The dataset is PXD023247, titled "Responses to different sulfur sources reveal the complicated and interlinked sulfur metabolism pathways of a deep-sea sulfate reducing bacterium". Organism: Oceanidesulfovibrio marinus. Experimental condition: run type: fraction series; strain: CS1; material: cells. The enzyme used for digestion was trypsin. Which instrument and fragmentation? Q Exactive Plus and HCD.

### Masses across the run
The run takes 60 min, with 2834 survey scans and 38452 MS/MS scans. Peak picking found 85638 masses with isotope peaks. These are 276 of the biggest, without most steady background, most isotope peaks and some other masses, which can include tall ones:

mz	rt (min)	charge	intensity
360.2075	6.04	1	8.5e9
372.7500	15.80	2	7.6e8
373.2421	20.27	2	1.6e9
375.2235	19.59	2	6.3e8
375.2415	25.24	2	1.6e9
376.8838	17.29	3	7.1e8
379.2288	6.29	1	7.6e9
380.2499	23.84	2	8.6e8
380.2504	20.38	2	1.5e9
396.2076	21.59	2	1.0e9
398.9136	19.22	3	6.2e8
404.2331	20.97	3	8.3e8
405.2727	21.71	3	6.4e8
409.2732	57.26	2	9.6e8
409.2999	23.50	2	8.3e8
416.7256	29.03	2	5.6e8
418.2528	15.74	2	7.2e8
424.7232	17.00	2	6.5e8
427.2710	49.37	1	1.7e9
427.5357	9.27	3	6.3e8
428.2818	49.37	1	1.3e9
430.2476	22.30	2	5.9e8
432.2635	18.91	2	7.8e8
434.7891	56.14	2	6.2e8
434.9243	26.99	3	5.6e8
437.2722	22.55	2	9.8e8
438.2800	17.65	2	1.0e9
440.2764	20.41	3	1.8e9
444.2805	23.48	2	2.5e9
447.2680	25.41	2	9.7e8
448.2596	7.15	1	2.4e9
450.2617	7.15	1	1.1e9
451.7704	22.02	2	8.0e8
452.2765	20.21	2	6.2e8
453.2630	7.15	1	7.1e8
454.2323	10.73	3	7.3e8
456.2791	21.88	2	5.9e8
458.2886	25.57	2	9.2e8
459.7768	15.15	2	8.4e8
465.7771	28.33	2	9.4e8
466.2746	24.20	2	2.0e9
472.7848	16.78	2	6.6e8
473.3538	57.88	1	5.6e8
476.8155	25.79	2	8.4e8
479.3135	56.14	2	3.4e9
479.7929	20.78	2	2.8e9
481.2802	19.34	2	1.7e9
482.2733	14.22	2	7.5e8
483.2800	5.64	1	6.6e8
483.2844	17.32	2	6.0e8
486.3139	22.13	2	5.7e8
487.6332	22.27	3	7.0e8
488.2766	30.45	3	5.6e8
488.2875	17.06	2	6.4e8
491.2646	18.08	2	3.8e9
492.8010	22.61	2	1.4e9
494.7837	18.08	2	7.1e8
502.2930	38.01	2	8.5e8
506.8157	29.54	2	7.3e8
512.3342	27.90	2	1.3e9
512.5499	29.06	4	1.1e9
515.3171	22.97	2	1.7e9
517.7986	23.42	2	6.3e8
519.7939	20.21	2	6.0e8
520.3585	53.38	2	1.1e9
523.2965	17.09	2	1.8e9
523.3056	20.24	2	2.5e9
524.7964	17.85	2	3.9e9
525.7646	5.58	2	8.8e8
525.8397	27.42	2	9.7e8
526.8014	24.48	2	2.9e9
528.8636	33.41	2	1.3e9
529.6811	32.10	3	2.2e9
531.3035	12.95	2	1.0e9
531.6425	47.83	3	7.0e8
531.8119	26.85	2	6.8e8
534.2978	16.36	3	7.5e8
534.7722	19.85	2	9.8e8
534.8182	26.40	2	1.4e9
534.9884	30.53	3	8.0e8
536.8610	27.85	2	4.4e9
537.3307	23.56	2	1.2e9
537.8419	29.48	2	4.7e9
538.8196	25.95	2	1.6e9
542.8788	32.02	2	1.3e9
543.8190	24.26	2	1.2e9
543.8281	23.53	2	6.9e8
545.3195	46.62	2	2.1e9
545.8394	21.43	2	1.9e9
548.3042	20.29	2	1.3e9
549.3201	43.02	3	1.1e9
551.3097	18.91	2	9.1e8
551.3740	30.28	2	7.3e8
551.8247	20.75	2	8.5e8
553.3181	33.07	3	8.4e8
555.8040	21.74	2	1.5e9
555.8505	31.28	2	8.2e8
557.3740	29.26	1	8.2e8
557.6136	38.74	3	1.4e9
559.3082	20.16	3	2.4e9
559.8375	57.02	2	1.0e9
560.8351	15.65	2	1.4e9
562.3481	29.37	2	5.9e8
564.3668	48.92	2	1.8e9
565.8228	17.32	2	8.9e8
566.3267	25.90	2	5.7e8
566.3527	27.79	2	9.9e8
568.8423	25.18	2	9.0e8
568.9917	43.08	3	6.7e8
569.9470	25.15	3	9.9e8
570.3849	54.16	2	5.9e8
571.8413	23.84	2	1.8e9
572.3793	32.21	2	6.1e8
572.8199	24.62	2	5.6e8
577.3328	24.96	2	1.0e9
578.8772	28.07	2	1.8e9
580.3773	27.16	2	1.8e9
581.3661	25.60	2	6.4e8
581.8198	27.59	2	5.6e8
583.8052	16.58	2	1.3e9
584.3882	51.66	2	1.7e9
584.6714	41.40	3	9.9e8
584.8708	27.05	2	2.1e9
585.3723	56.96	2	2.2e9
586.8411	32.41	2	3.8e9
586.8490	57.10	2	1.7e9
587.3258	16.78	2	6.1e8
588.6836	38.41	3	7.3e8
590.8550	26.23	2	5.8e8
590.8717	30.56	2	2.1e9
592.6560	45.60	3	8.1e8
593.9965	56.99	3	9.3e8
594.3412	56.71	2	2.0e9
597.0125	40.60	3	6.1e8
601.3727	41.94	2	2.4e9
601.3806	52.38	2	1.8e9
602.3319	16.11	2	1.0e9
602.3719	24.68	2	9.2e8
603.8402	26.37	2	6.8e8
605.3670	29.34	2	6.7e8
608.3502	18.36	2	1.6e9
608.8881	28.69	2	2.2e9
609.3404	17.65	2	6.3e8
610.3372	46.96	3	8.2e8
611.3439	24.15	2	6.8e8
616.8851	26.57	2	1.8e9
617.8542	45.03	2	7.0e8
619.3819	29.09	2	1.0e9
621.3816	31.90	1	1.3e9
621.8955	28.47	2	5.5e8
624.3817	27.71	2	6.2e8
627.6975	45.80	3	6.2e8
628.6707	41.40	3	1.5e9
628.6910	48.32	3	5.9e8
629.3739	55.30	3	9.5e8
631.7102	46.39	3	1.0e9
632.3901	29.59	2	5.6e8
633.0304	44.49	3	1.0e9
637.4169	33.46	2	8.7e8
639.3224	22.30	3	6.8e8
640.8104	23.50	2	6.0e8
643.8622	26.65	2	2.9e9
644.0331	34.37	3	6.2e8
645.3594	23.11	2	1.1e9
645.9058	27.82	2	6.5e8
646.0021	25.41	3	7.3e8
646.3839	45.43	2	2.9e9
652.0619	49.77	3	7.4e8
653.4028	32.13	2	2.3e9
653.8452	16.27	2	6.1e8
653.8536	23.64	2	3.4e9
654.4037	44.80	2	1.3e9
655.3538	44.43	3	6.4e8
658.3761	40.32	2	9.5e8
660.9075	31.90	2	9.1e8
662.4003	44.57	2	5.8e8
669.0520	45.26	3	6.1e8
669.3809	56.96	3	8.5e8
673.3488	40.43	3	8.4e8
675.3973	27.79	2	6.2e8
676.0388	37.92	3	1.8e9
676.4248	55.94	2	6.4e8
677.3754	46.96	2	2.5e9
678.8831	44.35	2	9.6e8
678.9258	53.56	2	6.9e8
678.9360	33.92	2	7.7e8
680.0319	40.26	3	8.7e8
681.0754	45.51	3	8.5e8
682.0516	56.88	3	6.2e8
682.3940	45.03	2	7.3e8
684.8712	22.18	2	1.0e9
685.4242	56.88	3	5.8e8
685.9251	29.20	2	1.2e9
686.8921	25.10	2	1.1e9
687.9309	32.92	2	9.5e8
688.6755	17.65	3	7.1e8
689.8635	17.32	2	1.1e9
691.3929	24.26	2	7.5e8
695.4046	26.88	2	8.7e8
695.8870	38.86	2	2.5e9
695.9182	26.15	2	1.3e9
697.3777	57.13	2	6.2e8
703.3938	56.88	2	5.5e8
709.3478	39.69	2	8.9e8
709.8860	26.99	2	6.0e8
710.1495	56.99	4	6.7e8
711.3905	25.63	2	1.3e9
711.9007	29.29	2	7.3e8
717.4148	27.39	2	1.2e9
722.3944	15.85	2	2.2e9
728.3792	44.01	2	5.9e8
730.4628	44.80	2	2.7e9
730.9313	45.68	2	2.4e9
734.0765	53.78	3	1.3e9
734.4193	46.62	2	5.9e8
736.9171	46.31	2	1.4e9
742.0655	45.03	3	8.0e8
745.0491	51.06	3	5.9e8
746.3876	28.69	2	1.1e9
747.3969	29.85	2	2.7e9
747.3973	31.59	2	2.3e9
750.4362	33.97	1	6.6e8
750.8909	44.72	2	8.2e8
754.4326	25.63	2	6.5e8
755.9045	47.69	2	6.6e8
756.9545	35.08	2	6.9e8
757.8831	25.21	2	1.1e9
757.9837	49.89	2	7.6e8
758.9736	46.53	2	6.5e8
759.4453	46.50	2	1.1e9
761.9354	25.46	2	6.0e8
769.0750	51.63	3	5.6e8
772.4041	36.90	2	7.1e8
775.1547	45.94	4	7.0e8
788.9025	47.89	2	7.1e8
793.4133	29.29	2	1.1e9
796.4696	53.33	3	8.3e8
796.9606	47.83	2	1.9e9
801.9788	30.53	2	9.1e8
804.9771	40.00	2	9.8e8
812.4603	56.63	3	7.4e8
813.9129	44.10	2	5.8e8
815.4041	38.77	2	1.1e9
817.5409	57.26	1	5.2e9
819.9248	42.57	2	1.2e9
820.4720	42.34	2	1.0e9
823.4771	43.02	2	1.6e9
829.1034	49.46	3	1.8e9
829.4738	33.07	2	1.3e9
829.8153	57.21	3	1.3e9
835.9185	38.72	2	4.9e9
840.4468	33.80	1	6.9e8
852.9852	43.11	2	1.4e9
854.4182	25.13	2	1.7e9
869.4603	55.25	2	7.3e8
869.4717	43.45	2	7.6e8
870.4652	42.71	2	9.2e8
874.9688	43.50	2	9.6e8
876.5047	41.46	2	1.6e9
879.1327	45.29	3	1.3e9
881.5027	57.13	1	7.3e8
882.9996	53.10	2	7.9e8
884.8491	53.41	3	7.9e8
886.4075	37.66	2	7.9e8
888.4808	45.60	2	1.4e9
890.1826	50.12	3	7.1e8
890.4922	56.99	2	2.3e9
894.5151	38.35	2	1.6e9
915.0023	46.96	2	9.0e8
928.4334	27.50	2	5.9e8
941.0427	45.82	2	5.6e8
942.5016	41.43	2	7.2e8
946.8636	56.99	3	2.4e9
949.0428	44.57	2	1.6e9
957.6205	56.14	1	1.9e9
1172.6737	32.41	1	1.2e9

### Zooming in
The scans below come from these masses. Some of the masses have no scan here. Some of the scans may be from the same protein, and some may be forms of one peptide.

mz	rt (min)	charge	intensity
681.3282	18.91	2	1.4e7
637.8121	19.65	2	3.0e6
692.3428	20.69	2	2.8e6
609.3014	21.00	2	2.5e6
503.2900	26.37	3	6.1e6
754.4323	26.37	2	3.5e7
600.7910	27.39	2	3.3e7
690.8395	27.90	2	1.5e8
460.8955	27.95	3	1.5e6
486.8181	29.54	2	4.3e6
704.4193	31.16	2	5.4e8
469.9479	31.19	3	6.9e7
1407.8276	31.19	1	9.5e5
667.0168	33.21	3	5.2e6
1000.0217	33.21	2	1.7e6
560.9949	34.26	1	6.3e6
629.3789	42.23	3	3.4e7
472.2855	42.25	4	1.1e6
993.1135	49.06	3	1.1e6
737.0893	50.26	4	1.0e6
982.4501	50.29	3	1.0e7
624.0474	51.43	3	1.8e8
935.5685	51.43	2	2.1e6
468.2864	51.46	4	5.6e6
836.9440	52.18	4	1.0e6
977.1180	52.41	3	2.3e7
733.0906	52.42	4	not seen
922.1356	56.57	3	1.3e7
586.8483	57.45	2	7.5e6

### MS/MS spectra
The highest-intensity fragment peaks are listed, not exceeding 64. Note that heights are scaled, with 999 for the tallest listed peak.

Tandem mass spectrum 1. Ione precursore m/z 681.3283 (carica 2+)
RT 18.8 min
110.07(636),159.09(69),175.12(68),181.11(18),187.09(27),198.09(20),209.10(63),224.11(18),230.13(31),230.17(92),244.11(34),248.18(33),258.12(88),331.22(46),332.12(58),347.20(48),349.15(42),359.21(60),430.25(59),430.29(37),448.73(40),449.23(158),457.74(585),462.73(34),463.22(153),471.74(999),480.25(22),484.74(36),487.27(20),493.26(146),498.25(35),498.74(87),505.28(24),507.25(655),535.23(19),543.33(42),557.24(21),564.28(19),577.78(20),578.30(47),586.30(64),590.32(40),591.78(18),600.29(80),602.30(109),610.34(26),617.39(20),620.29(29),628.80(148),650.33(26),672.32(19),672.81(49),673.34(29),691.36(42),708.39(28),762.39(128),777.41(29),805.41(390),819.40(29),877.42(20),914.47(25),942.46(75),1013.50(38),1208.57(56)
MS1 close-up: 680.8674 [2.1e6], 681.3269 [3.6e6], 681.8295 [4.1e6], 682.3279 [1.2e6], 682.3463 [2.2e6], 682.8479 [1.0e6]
Top hit: [+229.1629]-TVC[+57.0215]TNHAWGS - 99%
Fragment matches:
- 110.07: imm H
- 159.09: imm W
- 181.11: int(HA-CO)
- 209.10: int(HA)
- 230.13: int(AW-CO)
- 230.17: whole tag
- 244.11: int(WG)
- 258.12: int(AW)
- 331.22: b1
- 349.15: y3
- 430.29: b2
- 462.73: b6-H2O²⁺
- 463.22: b6-NH3²⁺
- 471.74: b6²⁺
- 498.25: b7-H2O²⁺
- 498.74: b7-NH3²⁺
- 507.25: b7²⁺
- 557.24: y5
- 590.32: b3
- 591.78: b8-NH3²⁺
- 600.29: b8²⁺
- 620.29: b9-NH3²⁺
- 628.80: b9²⁺
- 672.32: precursor-H2O²⁺
- 672.81: precursor-NH3²⁺
- 691.36: b4
- 777.41: a5
- 805.41: b5
- 914.47: a6
- 942.46: b6
- 1013.50: b7

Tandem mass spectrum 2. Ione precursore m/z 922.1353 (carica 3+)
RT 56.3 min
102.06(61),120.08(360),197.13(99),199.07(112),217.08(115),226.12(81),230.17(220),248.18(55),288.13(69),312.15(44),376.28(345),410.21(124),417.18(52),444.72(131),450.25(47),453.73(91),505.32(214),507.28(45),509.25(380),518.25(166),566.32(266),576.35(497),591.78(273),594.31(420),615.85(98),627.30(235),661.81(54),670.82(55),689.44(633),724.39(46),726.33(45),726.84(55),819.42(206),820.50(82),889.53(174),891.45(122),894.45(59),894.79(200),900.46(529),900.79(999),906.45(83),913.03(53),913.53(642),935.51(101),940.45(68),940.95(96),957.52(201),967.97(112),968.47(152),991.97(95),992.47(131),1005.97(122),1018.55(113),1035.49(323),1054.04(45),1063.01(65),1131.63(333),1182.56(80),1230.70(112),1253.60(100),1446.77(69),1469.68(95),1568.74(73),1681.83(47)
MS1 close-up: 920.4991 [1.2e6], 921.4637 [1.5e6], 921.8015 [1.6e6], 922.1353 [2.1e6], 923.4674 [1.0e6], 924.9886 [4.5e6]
Top hit: [+229.1629]-GYGSPQSEFASEVLM[+15.9949]DMLAEK[+229.1629] at M+1 - 90%
Fragment matches:
- 102.06: imm E
- 120.08: imm F
- 230.17: whole tag
- 376.28: y1
- 450.25: b2
- 505.32: y2
- 507.28: b3
- 566.32: a4
- 576.35: y3
- 594.31: b4
- 689.44: y4
- 819.42: b6
- 900.46: precursor-CH4SO³⁺
- 900.79: precursor-CH4SO³⁺ 13C
- 906.45: b7
- 935.51: y6
- 1018.55: y7-CH4SO
- 1035.49: b8
- 1131.63: y8-CH4SO
- 1182.56: b9
- 1230.70: y9-CH4SO
- 1253.60: b10
- 1446.77: y11-CH4SO
- 1469.68: b12
- 1568.74: b13
- 1681.83: b14

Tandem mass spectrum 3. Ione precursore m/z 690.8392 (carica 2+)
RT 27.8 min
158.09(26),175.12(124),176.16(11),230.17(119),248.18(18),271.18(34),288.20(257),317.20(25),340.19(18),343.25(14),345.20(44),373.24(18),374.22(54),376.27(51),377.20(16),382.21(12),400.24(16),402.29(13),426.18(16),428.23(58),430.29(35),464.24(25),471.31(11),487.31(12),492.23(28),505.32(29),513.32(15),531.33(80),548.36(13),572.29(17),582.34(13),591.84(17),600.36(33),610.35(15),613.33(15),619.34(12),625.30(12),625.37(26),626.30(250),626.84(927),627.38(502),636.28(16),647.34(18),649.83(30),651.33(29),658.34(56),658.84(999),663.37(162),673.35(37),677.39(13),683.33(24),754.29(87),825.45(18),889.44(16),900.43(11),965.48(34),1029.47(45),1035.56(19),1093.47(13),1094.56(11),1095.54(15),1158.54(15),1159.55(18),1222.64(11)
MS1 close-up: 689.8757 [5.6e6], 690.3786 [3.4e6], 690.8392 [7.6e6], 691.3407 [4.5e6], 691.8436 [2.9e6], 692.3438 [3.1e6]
Top hit: [+229.1629]-M[+15.9949]DM[+15.9949]DPLELR - 99%
Fragment matches:
- 158.09: y1-NH3
- 175.12: y1
- 230.17: whole tag
- 271.18: y2-NH3
- 288.20: y2
- 340.19: int(PLE)
- 377.20: b1
- 428.23: b2-CH4SO
- 464.24: a2
- 492.23: b2
- 610.35: y5-NH3
- 627.38: y5
- 658.84: precursor-CH4SO²⁺
- 754.29: b4
- 825.45: y7-CH4SO
- 889.44: y7
- 900.43: b6-CH4SO
- 1029.47: b7-CH4SO
- 1093.47: b7

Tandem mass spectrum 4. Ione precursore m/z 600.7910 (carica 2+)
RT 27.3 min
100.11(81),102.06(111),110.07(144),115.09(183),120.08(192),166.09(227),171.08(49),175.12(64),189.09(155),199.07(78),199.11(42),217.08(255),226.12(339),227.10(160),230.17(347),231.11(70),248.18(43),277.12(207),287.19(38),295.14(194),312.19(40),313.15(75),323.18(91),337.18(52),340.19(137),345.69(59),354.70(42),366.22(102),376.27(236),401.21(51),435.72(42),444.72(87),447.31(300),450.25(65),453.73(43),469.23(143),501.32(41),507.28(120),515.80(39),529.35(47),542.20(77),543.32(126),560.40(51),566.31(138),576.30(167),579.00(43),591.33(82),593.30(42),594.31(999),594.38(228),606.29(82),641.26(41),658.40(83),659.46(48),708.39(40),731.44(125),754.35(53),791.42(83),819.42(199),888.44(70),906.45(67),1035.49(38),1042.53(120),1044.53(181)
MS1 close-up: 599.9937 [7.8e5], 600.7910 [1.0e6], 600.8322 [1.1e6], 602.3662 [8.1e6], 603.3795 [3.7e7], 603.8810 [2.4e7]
Top hit: [+229.1629]-GYGSPQSEF - 99%
Fragment matches:
- 102.06: imm E
- 120.08: imm F
- 166.09: y1
- 230.17: whole tag
- 277.12: y2-H2O
- 287.19: b1
- 295.14: int(SPQ-H2O)
- 313.15: int(SPQ)
- 450.25: b2
- 507.28: b3
- 566.31: a4
- 576.30: b4-H2O
- 594.31: b4
- 791.42: a6
- 819.42: b6
- 888.44: b7-H2O
- 906.45: b7
- 1035.49: b8

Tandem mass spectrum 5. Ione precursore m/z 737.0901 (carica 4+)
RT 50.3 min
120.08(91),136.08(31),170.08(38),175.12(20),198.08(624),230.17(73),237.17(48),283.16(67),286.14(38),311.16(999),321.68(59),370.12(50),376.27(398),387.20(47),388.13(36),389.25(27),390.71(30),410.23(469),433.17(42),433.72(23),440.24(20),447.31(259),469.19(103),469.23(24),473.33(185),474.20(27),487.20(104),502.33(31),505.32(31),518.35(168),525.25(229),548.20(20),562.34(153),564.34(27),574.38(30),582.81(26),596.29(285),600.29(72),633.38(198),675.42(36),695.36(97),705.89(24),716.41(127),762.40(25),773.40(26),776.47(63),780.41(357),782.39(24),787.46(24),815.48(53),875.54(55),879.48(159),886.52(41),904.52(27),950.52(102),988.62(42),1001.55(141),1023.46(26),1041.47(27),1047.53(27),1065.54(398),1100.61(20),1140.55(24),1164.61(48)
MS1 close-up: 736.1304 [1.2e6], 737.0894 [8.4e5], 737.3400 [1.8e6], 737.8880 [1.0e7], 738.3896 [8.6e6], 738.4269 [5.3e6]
Top hit: [+229.1629]-AM[+15.9949]ESDWTC[+57.0215]DHGPYSEFGDLLTLR - 60%; else something unlisted - 40%
Fragment matches:
- 120.08: imm F
- 136.08: imm Y
- 175.12: y1
- 230.17: whole tag
- 389.25: y3
- 502.33: y4
- 787.46: y7

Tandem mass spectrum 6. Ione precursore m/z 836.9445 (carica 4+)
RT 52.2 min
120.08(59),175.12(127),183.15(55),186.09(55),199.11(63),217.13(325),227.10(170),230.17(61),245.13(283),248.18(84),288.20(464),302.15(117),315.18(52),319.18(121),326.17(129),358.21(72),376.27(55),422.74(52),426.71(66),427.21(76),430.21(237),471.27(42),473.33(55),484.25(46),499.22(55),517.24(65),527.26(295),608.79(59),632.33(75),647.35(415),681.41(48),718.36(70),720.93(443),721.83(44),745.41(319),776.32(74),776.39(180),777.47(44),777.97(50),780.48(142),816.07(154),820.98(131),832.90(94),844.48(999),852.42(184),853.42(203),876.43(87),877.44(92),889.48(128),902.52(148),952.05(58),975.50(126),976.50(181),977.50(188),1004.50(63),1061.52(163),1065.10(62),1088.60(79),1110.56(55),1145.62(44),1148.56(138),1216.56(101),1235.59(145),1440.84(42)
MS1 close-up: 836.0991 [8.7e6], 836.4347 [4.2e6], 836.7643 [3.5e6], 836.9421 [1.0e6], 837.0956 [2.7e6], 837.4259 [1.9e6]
Top hit: [+229.1629]-EGSTNPTGQDPEVYSLPEMIDILRPK[+229.1629] - 90%
Fragment matches:
- 230.17: whole tag
- 376.27: y1
- 473.33: y2
- 718.36: b5
- 720.93: y10²⁺
- 777.47: y11²⁺
- 777.97: y11²⁺ 13C
- 820.98: y12²⁺
- 902.52: y13²⁺
- 952.05: y14²⁺
- 1065.10: y16²⁺
- 1216.56: b10
- 1440.84: y10

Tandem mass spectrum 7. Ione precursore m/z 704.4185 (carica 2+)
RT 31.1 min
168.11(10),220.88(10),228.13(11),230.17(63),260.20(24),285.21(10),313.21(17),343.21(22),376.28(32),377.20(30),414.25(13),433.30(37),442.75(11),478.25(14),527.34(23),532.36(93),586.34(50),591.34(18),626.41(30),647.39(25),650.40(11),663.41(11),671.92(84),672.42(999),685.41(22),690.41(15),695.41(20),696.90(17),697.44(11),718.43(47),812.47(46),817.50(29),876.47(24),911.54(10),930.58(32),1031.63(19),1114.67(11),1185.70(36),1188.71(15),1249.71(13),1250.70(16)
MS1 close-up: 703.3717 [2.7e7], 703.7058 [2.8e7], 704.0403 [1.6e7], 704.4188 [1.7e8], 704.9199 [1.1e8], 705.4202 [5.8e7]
Top hit: [+229.1629]-M[+15.9949]TLVADVGK[+229.1629] - 99%
Fragment matches:
- 230.17: whole tag
- 376.28: y1
- 377.20: b1
- 414.25: b2-CH4SO
- 433.30: y2
- 478.25: b2
- 527.34: b3-CH4SO
- 532.36: y3
- 591.34: b3
- 626.41: b4-CH4SO
- 647.39: y4
- 672.42: precursor-CH4SO²⁺
- 690.41: b4
- 695.41: precursor-H2O²⁺
- 697.44: b5-CH4SO
- 718.43: y5
- 812.47: b6-CH4SO
- 817.50: y6
- 876.47: b6
- 911.54: b7-CH4SO
- 930.58: y7
- 1031.63: y8

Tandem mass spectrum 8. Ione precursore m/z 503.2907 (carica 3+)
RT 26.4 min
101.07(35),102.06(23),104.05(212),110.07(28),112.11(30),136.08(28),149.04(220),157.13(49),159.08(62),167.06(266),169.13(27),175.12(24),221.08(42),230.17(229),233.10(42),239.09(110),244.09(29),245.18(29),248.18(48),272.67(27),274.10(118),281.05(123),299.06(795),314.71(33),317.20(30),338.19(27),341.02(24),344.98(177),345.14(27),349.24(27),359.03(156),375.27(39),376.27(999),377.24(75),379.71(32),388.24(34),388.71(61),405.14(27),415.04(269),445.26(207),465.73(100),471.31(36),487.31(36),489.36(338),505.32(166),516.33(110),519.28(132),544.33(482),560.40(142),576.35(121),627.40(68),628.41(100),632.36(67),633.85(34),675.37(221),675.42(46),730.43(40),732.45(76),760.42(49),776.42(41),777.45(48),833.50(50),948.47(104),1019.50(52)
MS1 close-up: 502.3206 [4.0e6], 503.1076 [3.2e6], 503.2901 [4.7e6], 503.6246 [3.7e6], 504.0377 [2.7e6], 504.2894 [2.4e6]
Top hit: [+229.1629]-SQVMTGN[+0.9840]AIK[+229.1629] - 99%
Fragment matches:
- 101.07: imm Q
- 104.05: imm M
- 159.08: int(TG)
- 230.17: whole tag
- 233.10: int(MT)
- 244.09: int(GN[+0.9840]A)
- 245.18: y2²⁺
- 274.10: int(TGN[+0.9840])
- 317.20: b1
- 345.14: int(TGN[+0.9840]A)
- 376.27: y1
- 405.14: int(MTGN[+0.9840])
- 445.26: b2
- 489.36: y2
- 516.33: a3
- 544.33: b3
- 560.40: y3
- 675.37: b4
- 675.42: y4
- 732.45: y5
- 776.42: b5
- 948.47: b7
- 1019.50: b8

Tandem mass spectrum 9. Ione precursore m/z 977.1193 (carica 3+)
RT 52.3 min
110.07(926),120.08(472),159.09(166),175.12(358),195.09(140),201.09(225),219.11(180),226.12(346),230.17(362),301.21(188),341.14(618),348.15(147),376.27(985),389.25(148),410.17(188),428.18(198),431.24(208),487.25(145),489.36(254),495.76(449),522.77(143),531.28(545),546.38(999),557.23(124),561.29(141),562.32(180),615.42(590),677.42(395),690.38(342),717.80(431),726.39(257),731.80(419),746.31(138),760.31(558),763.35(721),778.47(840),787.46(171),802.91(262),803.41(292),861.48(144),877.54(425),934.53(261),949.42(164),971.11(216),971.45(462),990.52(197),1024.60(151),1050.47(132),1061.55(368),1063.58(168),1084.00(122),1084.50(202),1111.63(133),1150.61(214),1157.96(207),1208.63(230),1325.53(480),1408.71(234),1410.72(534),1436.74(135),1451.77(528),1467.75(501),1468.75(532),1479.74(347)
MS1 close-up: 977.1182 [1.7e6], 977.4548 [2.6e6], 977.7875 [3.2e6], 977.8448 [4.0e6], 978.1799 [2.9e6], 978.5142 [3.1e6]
Top hit: [+229.1629]-AMESDWTC[+57.0215]DHGPYSEFGDLLTLR - 99%
Fragment matches:
- 110.07: imm H
- 120.08: imm F
- 159.09: imm W
- 175.12: y1
- 195.09: int(HG)
- 230.17: whole tag
- 301.21: b1
- 348.15: int(PYS)
- 389.25: y3
- 561.29: b3
- 615.42: y5
- 731.80: b10²⁺
- 760.31: b11²⁺
- 763.35: b5
- 787.46: y7
- 802.91: y14²⁺
- 803.41: y14²⁺ 13C
- 934.53: y8
- 949.42: b6
- 971.11: precursor-H2O³⁺
- 971.45: precursor-NH3³⁺
- 1050.47: b7
- 1063.58: y9
- 1084.00: y18²⁺
- 1084.50: y18²⁺ 13C
- 1150.61: y10
- 1157.96: b18²⁺
- 1325.53: b9
- 1410.72: y12
- 1467.75: y13
- 1468.75: y13 13C

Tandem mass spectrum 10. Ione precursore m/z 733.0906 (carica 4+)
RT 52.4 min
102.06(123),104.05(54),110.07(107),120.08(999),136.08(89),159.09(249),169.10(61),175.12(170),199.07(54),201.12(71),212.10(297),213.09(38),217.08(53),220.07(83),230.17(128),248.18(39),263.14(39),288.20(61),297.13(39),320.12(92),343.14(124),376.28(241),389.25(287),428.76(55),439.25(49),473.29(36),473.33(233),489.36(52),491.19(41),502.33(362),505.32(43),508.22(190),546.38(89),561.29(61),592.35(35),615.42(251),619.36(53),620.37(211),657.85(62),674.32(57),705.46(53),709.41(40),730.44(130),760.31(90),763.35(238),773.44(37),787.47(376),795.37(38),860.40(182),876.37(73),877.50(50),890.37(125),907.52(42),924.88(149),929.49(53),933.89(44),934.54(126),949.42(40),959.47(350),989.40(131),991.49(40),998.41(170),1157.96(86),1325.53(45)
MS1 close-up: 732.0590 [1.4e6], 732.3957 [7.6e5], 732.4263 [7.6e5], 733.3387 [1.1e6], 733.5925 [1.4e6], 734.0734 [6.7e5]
Same neutral mass as scan 9, at another charge and at about the same time. The peaks in common include scan 9's b9, b11²⁺, b18²⁺, y1, y3, y5, y7 and y8.
Top hit: [+229.1629]-AMESDWTC[+57.0215]DHGPYSEFGDLLTLR - 99%
Fragment matches:
- 102.06: imm E
- 104.05: imm M
- 110.07: imm H
- 120.08: imm F
- 136.08: imm Y
- 159.09: imm W
- 175.12: y1
- 199.07: int(ES-H2O)
- 217.08: int(ES)
- 230.17: whole tag
- 288.20: y2
- 320.12: int(FGD)
- 389.25: y3
- 502.33: y4
- 561.29: b3
- 615.42: y5
- 730.44: y6
- 760.31: b11²⁺
- 763.35: b5
- 787.47: y7
- 890.37: b13²⁺
- 924.88: b14-H2O²⁺
- 933.89: b14²⁺
- 934.54: y8
- 949.42: b6
- 989.40: b15-H2O²⁺
- 998.41: b15²⁺
- 1157.96: b18²⁺
- 1325.53: b9

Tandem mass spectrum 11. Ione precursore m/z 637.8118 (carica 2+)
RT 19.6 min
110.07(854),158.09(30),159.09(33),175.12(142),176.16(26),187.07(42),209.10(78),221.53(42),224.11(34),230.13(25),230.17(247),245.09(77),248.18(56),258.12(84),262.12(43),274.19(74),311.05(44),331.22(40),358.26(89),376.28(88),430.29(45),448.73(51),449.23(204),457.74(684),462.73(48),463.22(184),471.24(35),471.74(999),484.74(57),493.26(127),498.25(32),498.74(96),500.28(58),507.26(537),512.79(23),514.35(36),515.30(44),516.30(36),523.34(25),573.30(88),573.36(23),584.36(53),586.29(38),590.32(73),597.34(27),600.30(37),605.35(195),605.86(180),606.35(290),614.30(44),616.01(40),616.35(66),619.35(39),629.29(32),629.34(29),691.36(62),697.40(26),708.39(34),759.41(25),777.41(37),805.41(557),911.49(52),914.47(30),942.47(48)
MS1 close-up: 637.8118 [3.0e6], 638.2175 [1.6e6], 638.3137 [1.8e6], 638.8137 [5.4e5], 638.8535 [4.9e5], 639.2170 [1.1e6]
Relative to scan 1, the neutral mass is about 87.03 Da lighter. Shared peaks include scan 1's b2, b3, b4, b5, b6, b6²⁺, b7²⁺ and b8²⁺. Shifted by that mass: scan 1's y3 to 262.12 (y2 here).
Top hit: [+229.1629]-TVC[+57.0215]TNHAWG - 99%
Fragment matches:
- 110.07: imm H
- 159.09: imm W
- 209.10: int(HA)
- 230.13: int(AW-CO)
- 230.17: whole tag
- 258.12: int(AW)
- 262.12: y2
- 331.22: b1
- 430.29: b2
- 462.73: b6-H2O²⁺
- 463.22: b6-NH3²⁺
- 471.74: b6²⁺
- 498.25: b7-H2O²⁺
- 498.74: b7-NH3²⁺
- 507.26: b7²⁺
- 590.32: b3
- 600.30: b8²⁺
- 691.36: b4
- 777.41: a5
- 805.41: b5
- 914.47: a6
- 942.47: b6

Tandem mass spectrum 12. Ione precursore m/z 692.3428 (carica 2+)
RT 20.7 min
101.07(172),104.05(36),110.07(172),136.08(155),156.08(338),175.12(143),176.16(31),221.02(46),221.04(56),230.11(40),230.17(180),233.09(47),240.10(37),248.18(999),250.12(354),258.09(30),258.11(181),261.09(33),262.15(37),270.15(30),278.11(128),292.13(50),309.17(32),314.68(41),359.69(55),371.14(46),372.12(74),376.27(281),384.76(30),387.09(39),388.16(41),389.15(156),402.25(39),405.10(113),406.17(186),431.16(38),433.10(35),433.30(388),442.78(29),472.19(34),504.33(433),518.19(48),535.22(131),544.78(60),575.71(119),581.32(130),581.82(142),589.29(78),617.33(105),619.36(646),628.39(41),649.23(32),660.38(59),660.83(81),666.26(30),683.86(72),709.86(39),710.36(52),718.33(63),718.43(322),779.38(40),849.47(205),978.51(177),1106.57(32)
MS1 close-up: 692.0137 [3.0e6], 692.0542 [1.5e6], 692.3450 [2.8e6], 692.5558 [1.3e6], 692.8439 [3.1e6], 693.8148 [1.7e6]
Top hit: NYQEMVDAGK[+229.1629] - 99%
Fragment matches:
- 101.07: imm Q
- 104.05: imm M
- 136.08: imm Y
- 230.11: int(QE-CO)
- 230.17: whole tag
- 240.10: int(QE-H2O)
- 250.12: a2
- 258.11: int(QE)
- 261.09: b2-NH3
- 278.11: b2
- 292.13: int(YQ)
- 376.27: y1
- 388.16: b3-H2O
- 389.15: b3-NH3
- 406.17: b3
- 433.30: y2
- 504.33: y3
- 518.19: b4-NH3
- 535.22: b4
- 544.78: y8-H2O²⁺
- 619.36: y4
- 649.23: b5-NH3
- 666.26: b5
- 718.43: y5
- 849.47: y6
- 978.51: y7
- 1106.57: y8

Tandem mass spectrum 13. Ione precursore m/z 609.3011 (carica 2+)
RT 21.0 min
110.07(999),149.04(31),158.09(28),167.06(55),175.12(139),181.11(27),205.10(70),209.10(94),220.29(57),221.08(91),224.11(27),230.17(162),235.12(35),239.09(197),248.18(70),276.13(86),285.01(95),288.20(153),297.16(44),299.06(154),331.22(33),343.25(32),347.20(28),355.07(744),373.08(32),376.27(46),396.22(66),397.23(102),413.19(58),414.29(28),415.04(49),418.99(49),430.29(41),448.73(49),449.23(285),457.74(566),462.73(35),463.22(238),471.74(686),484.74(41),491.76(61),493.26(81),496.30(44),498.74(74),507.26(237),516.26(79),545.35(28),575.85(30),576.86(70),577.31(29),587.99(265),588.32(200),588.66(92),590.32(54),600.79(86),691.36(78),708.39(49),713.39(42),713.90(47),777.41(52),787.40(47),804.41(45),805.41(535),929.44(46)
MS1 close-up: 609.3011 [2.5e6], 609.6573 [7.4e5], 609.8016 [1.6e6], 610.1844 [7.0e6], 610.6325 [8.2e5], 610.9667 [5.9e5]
Compared with scan 11, the neutral mass is about 57.02 Da lighter. Shared peaks include that scan's b1, b2, b3, b4, b5, b6²⁺ and b7²⁺. Moved by the same mass: that scan's y2 to 205.10 (y1 here).
Top hit: [+229.1629]-TVC[+57.0215]TNHAW - 99%
Fragment matches:
- 110.07: imm H
- 181.11: int(HA-CO)
- 205.10: y1
- 209.10: int(HA)
- 230.17: whole tag
- 276.13: y2
- 331.22: b1
- 413.19: y3
- 430.29: b2
- 462.73: b6-H2O²⁺
- 463.22: b6-NH3²⁺
- 471.74: b6²⁺
- 498.74: b7-NH3²⁺
- 507.26: b7²⁺
- 590.32: b3
- 600.79: precursor-NH3²⁺
- 691.36: b4
- 777.41: a5
- 805.41: b5

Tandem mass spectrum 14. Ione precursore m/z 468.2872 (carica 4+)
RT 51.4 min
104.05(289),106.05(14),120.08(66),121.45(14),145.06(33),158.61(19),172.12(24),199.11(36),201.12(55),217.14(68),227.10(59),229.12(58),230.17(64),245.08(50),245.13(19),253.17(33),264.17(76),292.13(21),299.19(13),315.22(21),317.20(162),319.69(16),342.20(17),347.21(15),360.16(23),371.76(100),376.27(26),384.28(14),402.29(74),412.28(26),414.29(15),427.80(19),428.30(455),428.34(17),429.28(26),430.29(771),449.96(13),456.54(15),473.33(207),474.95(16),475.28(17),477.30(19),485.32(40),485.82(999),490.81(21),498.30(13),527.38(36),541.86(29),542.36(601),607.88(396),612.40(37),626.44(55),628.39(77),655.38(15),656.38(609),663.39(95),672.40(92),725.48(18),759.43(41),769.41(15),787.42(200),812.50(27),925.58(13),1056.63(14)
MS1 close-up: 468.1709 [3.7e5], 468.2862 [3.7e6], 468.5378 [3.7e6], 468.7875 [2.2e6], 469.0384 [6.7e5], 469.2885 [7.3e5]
Top hit: [+229.1629]-SLPEMIDILRPK[+229.1629] - 99%
Fragment matches:
- 104.05: imm M
- 199.11: int(PE-CO)
- 201.12: int(ID-CO)
- 217.14: int(MI-CO)
- 227.10: int(PE)
- 229.12: int(ID)
- 230.17: whole tag
- 245.13: int(MI)
- 315.22: y3²⁺
- 317.20: b1
- 342.20: int(IDI)
- 360.16: int(MID)
- 371.76: y4²⁺
- 376.27: y1
- 402.29: a2
- 412.28: b2-H2O
- 428.30: y5²⁺
- 430.29: b2
- 473.33: y2
- 477.30: y6-NH3²⁺
- 485.82: y6²⁺
- 498.30: int(DILR)
- 542.36: y7²⁺
- 607.88: y8²⁺
- 612.40: y3-NH3
- 628.39: a4
- 656.38: b4
- 663.39: y9-H2O²⁺
- 672.40: y9²⁺
- 725.48: y4-NH3
- 759.43: a5
- 769.41: b5-H2O
- 787.42: b5

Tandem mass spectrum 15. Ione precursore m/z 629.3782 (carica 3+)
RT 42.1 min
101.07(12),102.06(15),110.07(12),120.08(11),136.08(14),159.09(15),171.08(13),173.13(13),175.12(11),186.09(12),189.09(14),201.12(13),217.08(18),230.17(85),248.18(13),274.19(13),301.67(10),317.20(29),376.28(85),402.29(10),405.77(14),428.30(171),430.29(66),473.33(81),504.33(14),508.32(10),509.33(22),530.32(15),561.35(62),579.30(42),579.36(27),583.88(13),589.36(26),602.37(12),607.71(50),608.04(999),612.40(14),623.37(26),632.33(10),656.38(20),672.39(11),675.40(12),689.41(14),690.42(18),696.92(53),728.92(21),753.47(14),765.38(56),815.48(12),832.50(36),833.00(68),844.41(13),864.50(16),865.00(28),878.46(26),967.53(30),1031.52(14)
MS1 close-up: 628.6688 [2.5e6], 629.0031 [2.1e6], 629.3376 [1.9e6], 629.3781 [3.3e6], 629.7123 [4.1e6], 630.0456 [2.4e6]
Against scan 14, the neutral mass is about 15.99 Da heavier. Recurring here: that scan's b1, b2, b4, y1, y2 and y5²⁺.
Top hit: [+229.1629]-SLPEM[+15.9949]IDILRPK[+229.1629] - 99%
Fragment matches:
- 102.06: imm E
- 230.17: whole tag
- 317.20: b1
- 376.28: y1
- 402.29: a2
- 428.30: y5²⁺
- 430.29: b2
- 473.33: y2
- 509.33: b3-H2O
- 608.04: precursor-CH4SO³⁺
- 612.40: y3-NH3
- 623.37: precursor-H2O³⁺
- 656.38: b4
- 696.92: y10-CH4SO²⁺
- 728.92: y10²⁺
- 967.53: b7-CH4SO
- 1031.52: b7

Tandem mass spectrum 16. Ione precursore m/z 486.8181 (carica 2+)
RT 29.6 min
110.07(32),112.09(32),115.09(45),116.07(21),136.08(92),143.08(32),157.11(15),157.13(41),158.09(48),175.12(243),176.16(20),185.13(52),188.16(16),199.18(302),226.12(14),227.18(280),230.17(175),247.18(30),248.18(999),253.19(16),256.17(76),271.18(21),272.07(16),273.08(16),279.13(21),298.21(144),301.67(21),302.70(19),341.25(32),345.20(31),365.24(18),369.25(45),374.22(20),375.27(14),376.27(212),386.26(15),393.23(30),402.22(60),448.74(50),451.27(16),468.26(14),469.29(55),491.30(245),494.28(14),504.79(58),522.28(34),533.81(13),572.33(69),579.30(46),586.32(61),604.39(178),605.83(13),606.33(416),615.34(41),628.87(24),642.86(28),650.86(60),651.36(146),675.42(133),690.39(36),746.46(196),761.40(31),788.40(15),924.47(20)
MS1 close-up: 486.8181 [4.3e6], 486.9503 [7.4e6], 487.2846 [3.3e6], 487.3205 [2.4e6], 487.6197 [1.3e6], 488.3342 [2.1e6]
Top hit: LLAALDK[+229.1629] - 98%
Fragment matches:
- 199.18: a2
- 227.18: b2
- 230.17: whole tag
- 256.17: int(LAA)
- 298.21: b3
- 341.25: a4
- 369.25: b4
- 376.27: y1
- 491.30: y2
- 604.39: y3
- 675.42: y4
- 746.46: y5

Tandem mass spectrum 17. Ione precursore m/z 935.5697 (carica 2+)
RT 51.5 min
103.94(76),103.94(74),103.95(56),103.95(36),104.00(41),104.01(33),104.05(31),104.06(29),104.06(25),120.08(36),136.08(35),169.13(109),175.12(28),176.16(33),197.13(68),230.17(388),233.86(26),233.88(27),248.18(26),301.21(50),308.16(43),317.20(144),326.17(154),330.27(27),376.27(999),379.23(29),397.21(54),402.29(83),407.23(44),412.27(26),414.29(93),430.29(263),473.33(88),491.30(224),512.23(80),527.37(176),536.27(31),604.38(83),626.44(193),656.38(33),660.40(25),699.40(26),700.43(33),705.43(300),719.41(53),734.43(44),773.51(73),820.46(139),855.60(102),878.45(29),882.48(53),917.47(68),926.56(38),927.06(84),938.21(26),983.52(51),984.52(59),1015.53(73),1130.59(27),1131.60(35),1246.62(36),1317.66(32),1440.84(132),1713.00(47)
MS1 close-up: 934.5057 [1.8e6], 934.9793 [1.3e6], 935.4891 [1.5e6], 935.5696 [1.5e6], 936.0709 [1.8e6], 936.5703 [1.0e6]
Same neutral mass as scan 14, at another charge and at about the same time. Recurring here: scan 14's b1, b2, b4, y1 and y2.
Top hit: [+229.1629]-SLPEMIDILRPK[+229.1629] - 98%
Fragment matches:
- 104.05: imm M
- 230.17: whole tag
- 317.20: b1
- 376.27: y1
- 402.29: a2
- 412.27: b2-H2O
- 430.29: b2
- 473.33: y2
- 656.38: b4
- 699.40: b10²⁺
- 855.60: y5
- 926.56: precursor-H2O²⁺
- 927.06: precursor-NH3²⁺
- 1015.53: b7
- 1440.84: y10

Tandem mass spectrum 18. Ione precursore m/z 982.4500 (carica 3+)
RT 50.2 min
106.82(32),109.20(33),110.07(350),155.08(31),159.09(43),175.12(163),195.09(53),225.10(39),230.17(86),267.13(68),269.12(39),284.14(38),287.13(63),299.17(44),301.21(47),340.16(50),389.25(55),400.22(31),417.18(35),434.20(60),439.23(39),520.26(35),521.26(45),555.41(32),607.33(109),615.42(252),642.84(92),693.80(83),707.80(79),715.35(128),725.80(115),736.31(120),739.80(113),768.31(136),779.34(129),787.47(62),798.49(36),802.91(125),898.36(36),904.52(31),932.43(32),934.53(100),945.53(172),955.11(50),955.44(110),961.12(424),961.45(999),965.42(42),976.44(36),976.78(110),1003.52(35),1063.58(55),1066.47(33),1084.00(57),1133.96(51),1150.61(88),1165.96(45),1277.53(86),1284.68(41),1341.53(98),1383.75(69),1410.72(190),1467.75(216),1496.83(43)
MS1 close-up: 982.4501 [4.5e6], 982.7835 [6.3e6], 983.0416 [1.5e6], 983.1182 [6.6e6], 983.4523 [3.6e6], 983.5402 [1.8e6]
Relative to scan 9, this peptide measures about 15.99 Da heavier. The peaks in common include that scan's y7, y8, y9, y10, y12, y13, y14²⁺ and y18²⁺. Moved by the same mass, divided by the ion's charge: scan 9's b5 to 779.34, b6 to 965.42, b7 to 1066.47, b9 to 1341.53, b10²⁺ to 739.80.
Top hit: [+229.1629]-AM[+15.9949]ESDWTC[+57.0215]DHGPYSEFGDLLTLR - 99%
Fragment matches:
- 110.07: imm H
- 155.08: int(GP)
- 159.09: imm W
- 175.12: y1
- 195.09: int(HG)
- 230.17: whole tag
- 301.21: b1
- 389.25: y3
- 615.42: y5
- 715.35: b5-CH4SO
- 739.80: b10²⁺
- 768.31: b11²⁺
- 779.34: b5
- 787.47: y7
- 802.91: y14²⁺
- 898.36: b13²⁺
- 934.53: y8
- 961.12: precursor-CH4SO³⁺
- 961.45: precursor-CH4SO³⁺ 13C
- 965.42: b6
- 976.44: precursor-H2O³⁺
- 976.78: precursor-NH3³⁺
- 1063.58: y9
- 1066.47: b7
- 1084.00: y18²⁺
- 1150.61: y10
- 1165.96: b18²⁺
- 1277.53: b9-CH4SO
- 1341.53: b9
- 1410.72: y12
- 1467.75: y13

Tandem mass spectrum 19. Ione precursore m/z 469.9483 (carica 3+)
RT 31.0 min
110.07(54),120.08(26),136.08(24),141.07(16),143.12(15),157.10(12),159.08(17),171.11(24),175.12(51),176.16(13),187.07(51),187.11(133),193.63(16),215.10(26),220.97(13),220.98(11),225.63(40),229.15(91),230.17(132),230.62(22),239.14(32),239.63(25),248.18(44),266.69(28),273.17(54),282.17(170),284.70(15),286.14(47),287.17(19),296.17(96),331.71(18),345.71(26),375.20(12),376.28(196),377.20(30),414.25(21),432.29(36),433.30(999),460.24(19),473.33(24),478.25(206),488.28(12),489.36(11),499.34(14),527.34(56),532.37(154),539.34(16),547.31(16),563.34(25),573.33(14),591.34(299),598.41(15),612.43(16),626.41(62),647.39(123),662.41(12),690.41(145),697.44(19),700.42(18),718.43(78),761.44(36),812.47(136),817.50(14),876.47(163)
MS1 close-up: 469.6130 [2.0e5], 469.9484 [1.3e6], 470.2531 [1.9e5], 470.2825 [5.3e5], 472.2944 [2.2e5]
The same neutral mass as scan 7, at another charge and at about the same time. Shared peaks include scan 7's b4, b6, y1, y2, y3, y4, y5 and y6.
Top hit: [+229.1629]-M[+15.9949]TLVADVGK[+229.1629] - 99%
Fragment matches:
- 143.12: int(VA-CO)
- 157.10: int(VG)
- 159.08: int(AD-CO)
- 171.11: int(VA)
- 187.07: int(AD)
- 187.11: int(DV-CO)
- 215.10: int(DV)
- 230.17: whole tag
- 266.69: y3²⁺
- 273.17: y6³⁺
- 286.14: int(VAD)
- 376.28: y1
- 377.20: b1
- 414.25: b2-CH4SO
- 433.30: y2
- 460.24: b2-H2O
- 478.25: b2
- 527.34: b3-CH4SO
- 532.37: y3
- 563.34: a3
- 573.33: b3-H2O
- 591.34: b3
- 626.41: b4-CH4SO
- 647.39: y4
- 662.41: a4
- 690.41: b4
- 697.44: b5-CH4SO
- 700.42: y5-H2O
- 718.43: y5
- 761.44: b5
- 812.47: b6-CH4SO
- 817.50: y6
- 876.47: b6

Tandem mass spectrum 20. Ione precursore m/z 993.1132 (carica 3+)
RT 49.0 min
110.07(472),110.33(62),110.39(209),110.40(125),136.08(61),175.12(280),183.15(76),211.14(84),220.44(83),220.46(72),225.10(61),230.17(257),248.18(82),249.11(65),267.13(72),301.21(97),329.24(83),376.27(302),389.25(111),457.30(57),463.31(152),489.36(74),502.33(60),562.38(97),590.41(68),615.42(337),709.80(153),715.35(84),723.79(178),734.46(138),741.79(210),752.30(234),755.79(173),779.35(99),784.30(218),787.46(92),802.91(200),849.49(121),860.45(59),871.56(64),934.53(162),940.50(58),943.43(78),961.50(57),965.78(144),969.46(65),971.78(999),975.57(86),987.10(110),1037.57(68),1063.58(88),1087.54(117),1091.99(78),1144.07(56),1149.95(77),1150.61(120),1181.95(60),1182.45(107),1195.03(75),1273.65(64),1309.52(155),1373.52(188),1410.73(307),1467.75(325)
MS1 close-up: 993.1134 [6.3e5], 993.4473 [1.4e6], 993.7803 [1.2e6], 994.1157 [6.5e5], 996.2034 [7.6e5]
Compared with scan 18, the neutral mass is about 31.99 Da heavier. Shared peaks include that scan's y5, y7, y8, y9, y10, y12, y13 and y14²⁺. Shifted by that mass, divided by the ion's charge: scan 18's b9 to 1373.52, b10²⁺ to 755.79, b11²⁺ to 784.30, b18²⁺ to 1181.95.
Top hit: [+229.1629]-AM[+15.9949]ESDW[+31.9898]TC[+57.0215]DHGPYSEFGDLLTLR - 85%; else something unlisted - 15%
Fragment matches:
- 110.07: imm H
- 136.08: imm Y
- 175.12: y1
- 230.17: whole tag
- 301.21: b1
- 389.25: y3
- 502.33: y4
- 615.42: y5
- 715.35: b5-CH4SO
- 755.79: b10²⁺
- 779.35: b5
- 784.30: b11²⁺
- 787.46: y7
- 802.91: y14²⁺
- 934.53: y8
- 971.78: precursor-CH4SO³⁺
- 987.10: precursor-H2O³⁺
- 1063.58: y9
- 1150.61: y10
- 1181.95: b18²⁺
- 1182.45: b18²⁺ 13C
- 1309.52: b9-CH4SO
- 1373.52: b9
- 1410.73: y12
- 1467.75: y13

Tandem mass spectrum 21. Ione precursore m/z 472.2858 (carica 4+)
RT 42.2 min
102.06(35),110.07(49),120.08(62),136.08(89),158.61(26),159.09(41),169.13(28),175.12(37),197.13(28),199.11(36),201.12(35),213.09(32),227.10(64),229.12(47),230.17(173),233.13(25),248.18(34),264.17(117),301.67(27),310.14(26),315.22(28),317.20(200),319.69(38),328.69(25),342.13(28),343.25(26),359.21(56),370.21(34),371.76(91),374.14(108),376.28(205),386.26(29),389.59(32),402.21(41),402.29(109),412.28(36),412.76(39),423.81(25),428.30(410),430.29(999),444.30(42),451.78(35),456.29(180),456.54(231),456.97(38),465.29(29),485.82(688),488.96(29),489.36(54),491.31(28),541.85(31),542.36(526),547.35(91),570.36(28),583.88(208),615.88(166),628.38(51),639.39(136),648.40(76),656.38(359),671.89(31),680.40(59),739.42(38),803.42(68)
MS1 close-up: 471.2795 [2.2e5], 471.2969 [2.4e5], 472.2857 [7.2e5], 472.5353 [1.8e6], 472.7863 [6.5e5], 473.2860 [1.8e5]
Same neutral mass as scan 15, at another charge and at about the same time. Shared peaks include scan 15's b1, b2, b4, y1 and y5²⁺.
Top hit: [+229.1629]-SLPEM[+15.9949]IDILRPK[+229.1629] - 99%
Fragment matches:
- 102.06: imm E
- 199.11: int(PE-CO)
- 201.12: int(ID-CO)
- 227.10: int(PE)
- 229.12: int(ID)
- 230.17: whole tag
- 315.22: y3²⁺
- 317.20: b1
- 371.76: y4²⁺
- 374.14: int(PEM[+15.9949])
- 376.28: y1
- 402.29: a2
- 412.28: b2-H2O
- 428.30: y5²⁺
- 430.29: b2
- 456.29: precursor-CH4SO⁴⁺
- 456.54: precursor-CH4SO⁴⁺ 13C
- 485.82: y6²⁺
- 542.36: y7²⁺
- 583.88: y8-CH4SO²⁺
- 615.88: y8²⁺
- 628.38: a4
- 648.40: y9-CH4SO²⁺
- 656.38: b4
- 680.40: y9²⁺
- 739.42: b5-CH4SO
- 803.42: b5

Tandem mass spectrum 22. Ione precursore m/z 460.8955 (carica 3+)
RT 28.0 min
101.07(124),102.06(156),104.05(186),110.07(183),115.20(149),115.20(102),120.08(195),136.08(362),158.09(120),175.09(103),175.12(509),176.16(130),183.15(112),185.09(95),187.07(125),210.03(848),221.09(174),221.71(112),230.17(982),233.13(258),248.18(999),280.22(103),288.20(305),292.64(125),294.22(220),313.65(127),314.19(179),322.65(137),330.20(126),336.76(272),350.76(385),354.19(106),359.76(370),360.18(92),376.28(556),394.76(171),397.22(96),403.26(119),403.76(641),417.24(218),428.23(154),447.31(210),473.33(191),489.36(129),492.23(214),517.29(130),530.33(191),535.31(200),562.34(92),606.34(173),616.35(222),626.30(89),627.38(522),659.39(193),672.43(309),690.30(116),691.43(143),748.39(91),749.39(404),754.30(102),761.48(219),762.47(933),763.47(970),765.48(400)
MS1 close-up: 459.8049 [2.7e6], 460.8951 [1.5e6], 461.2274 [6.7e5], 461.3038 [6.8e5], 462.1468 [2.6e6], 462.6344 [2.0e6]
The same neutral mass as scan 3, in a different charge state and at about the same time. Shared peaks include scan 3's b2, b4, y1, y2 and y5.
Top hit: [+229.1629]-M[+15.9949]DM[+15.9949]DPLELR - 99%
Fragment matches:
- 102.06: imm E
- 104.05: imm M
- 158.09: y1-NH3
- 175.12: y1
- 230.17: whole tag
- 288.20: y2
- 314.19: y5²⁺
- 417.24: y3
- 428.23: b2-CH4SO
- 492.23: b2
- 530.33: y4
- 627.38: y5
- 690.30: b4-CH4SO
- 754.30: b4

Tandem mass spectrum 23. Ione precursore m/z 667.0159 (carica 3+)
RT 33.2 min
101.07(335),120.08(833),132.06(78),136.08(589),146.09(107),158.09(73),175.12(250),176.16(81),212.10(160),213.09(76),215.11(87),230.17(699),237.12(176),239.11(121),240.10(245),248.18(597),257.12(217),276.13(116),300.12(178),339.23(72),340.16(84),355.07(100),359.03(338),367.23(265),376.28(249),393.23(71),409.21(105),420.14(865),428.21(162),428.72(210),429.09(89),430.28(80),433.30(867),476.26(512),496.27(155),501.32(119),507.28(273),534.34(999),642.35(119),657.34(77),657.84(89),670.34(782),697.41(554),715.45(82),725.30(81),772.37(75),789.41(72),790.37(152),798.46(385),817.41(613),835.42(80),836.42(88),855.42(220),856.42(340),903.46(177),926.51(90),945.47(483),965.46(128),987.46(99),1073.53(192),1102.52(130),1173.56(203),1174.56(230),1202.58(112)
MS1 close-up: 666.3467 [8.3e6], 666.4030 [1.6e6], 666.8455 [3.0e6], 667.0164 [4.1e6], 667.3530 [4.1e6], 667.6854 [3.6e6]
Top hit: [+229.1629]-YNYFQQQTYTGK[+229.1629] - 99%
Fragment matches:
- 101.07: imm Q
- 120.08: imm F
- 136.08: imm Y
- 230.17: whole tag
- 257.12: int(QQ)
- 276.13: int(FQ)
- 376.28: y1
- 393.23: b1
- 433.30: y2
- 507.28: b2
- 534.34: y3
- 642.35: a3
- 670.34: b3
- 697.41: y4
- 789.41: a4
- 798.46: y5
- 817.41: b4
- 926.51: y6
- 945.47: b5
- 1073.53: b6

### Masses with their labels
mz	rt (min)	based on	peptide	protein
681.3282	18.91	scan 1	[+229.1629]-TVC[+57.0215]TNHAWGS	2Fe-2S iron-sulfur cluster binding domain-containing protein (A0ABX6NH41)
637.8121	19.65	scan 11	[+229.1629]-TVC[+57.0215]TNHAWG	2Fe-2S iron-sulfur cluster binding domain-containing protein (A0ABX6NH41)
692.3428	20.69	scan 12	NYQEMVDAGK[+229.1629]	2Fe-2S iron-sulfur cluster binding domain-containing protein (A0ABX6NH41)
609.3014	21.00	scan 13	[+229.1629]-TVC[+57.0215]TNHAW	2Fe-2S iron-sulfur cluster binding domain-containing protein (A0ABX6NH41)
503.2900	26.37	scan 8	[+229.1629]-SQVMTGN[+0.9840]AIK[+229.1629]	2Fe-2S iron-sulfur cluster binding domain-containing protein (A0ABX6NH41)
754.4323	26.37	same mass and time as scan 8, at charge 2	[+229.1629]-SQVMTGN[+0.9840]AIK[+229.1629]	2Fe-2S iron-sulfur cluster binding domain-containing protein (A0ABX6NH41)
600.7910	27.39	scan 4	[+229.1629]-GYGSPQSEF	2Fe-2S iron-sulfur cluster binding domain-containing protein (A0ABX6NH41)
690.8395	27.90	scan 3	[+229.1629]-M[+15.9949]DM[+15.9949]DPLELR	2Fe-2S iron-sulfur cluster binding domain-containing protein (A0ABX6NH41)
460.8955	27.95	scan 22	[+229.1629]-M[+15.9949]DM[+15.9949]DPLELR	2Fe-2S iron-sulfur cluster binding domain-containing protein (A0ABX6NH41)
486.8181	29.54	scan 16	LLAALDK[+229.1629]	2Fe-2S iron-sulfur cluster binding domain-containing protein (A0ABX6NH41)
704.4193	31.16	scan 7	[+229.1629]-M[+15.9949]TLVADVGK[+229.1629]	2Fe-2S iron-sulfur cluster binding domain-containing protein (A0ABX6NH41)
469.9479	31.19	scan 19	[+229.1629]-M[+15.9949]TLVADVGK[+229.1629]	2Fe-2S iron-sulfur cluster binding domain-containing protein (A0ABX6NH41)
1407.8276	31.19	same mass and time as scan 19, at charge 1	[+229.1629]-M[+15.9949]TLVADVGK[+229.1629]	2Fe-2S iron-sulfur cluster binding domain-containing protein (A0ABX6NH41)
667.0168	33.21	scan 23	[+229.1629]-YNYFQQQTYTGK[+229.1629]	2Fe-2S iron-sulfur cluster binding domain-containing protein (A0ABX6NH41)
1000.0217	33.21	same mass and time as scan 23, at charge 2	[+229.1629]-YNYFQQQTYTGK[+229.1629]	2Fe-2S iron-sulfur cluster binding domain-containing protein (A0ABX6NH41)
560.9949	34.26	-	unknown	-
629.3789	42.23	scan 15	[+229.1629]-SLPEM[+15.9949]IDILRPK[+229.1629]	2Fe-2S iron-sulfur cluster binding domain-containing protein (A0ABX6NH41)
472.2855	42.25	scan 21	[+229.1629]-SLPEM[+15.9949]IDILRPK[+229.1629]	2Fe-2S iron-sulfur cluster binding domain-containing protein (A0ABX6NH41)
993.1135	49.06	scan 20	[+229.1629]-AM[+15.9949]ESDW[+31.9898]TC[+57.0215]DHGPYSEFGDLLTLR	2Fe-2S iron-sulfur cluster binding domain-containing protein (A0ABX6NH41)
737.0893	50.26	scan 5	[+229.1629]-AM[+15.9949]ESDWTC[+57.0215]DHGPYSEFGDLLTLR (uncertain)	2Fe-2S iron-sulfur cluster binding domain-containing protein (A0ABX6NH41), if the peptide is right
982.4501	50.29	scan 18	[+229.1629]-AM[+15.9949]ESDWTC[+57.0215]DHGPYSEFGDLLTLR	2Fe-2S iron-sulfur cluster binding domain-containing protein (A0ABX6NH41)
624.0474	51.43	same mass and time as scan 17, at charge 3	[+229.1629]-SLPEMIDILRPK[+229.1629]	2Fe-2S iron-sulfur cluster binding domain-containing protein (A0ABX6NH41)
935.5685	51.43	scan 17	[+229.1629]-SLPEMIDILRPK[+229.1629]	2Fe-2S iron-sulfur cluster binding domain-containing protein (A0ABX6NH41)
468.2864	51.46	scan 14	[+229.1629]-SLPEMIDILRPK[+229.1629]	2Fe-2S iron-sulfur cluster binding domain-containing protein (A0ABX6NH41)
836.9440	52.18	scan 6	[+229.1629]-EGSTNPTGQDPEVYSLPEMIDILRPK[+229.1629]	2Fe-2S iron-sulfur cluster binding domain-containing protein (A0ABX6NH41)
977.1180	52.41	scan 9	[+229.1629]-AMESDWTC[+57.0215]DHGPYSEFGDLLTLR	2Fe-2S iron-sulfur cluster binding domain-containing protein (A0ABX6NH41)
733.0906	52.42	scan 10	[+229.1629]-AMESDWTC[+57.0215]DHGPYSEFGDLLTLR	2Fe-2S iron-sulfur cluster binding domain-containing protein (A0ABX6NH41)
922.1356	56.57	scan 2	[+229.1629]-GYGSPQSEFASEVLM[+15.9949]DMLAEK[+229.1629] at M+1	2Fe-2S iron-sulfur cluster binding domain-containing protein (A0ABX6NH41)
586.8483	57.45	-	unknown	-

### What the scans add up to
- Scans 1, 2, 3, 4, 6, 7, 8, 9, 10, 11, 12, 13, 14, 15, 16, 17, 18, 19, 20, 21, 22 and 23: 14 peptides of 2Fe-2S iron-sulfur cluster binding domain-containing protein (E8L03_11880, A0ABX6NH41). These scans cover residues 448-459, 479-501, 521-530, 534-563, 570-595, 700-709, 715-721, 728-737 and 789-797 of its 907 residues. Scan 5 may belong here too.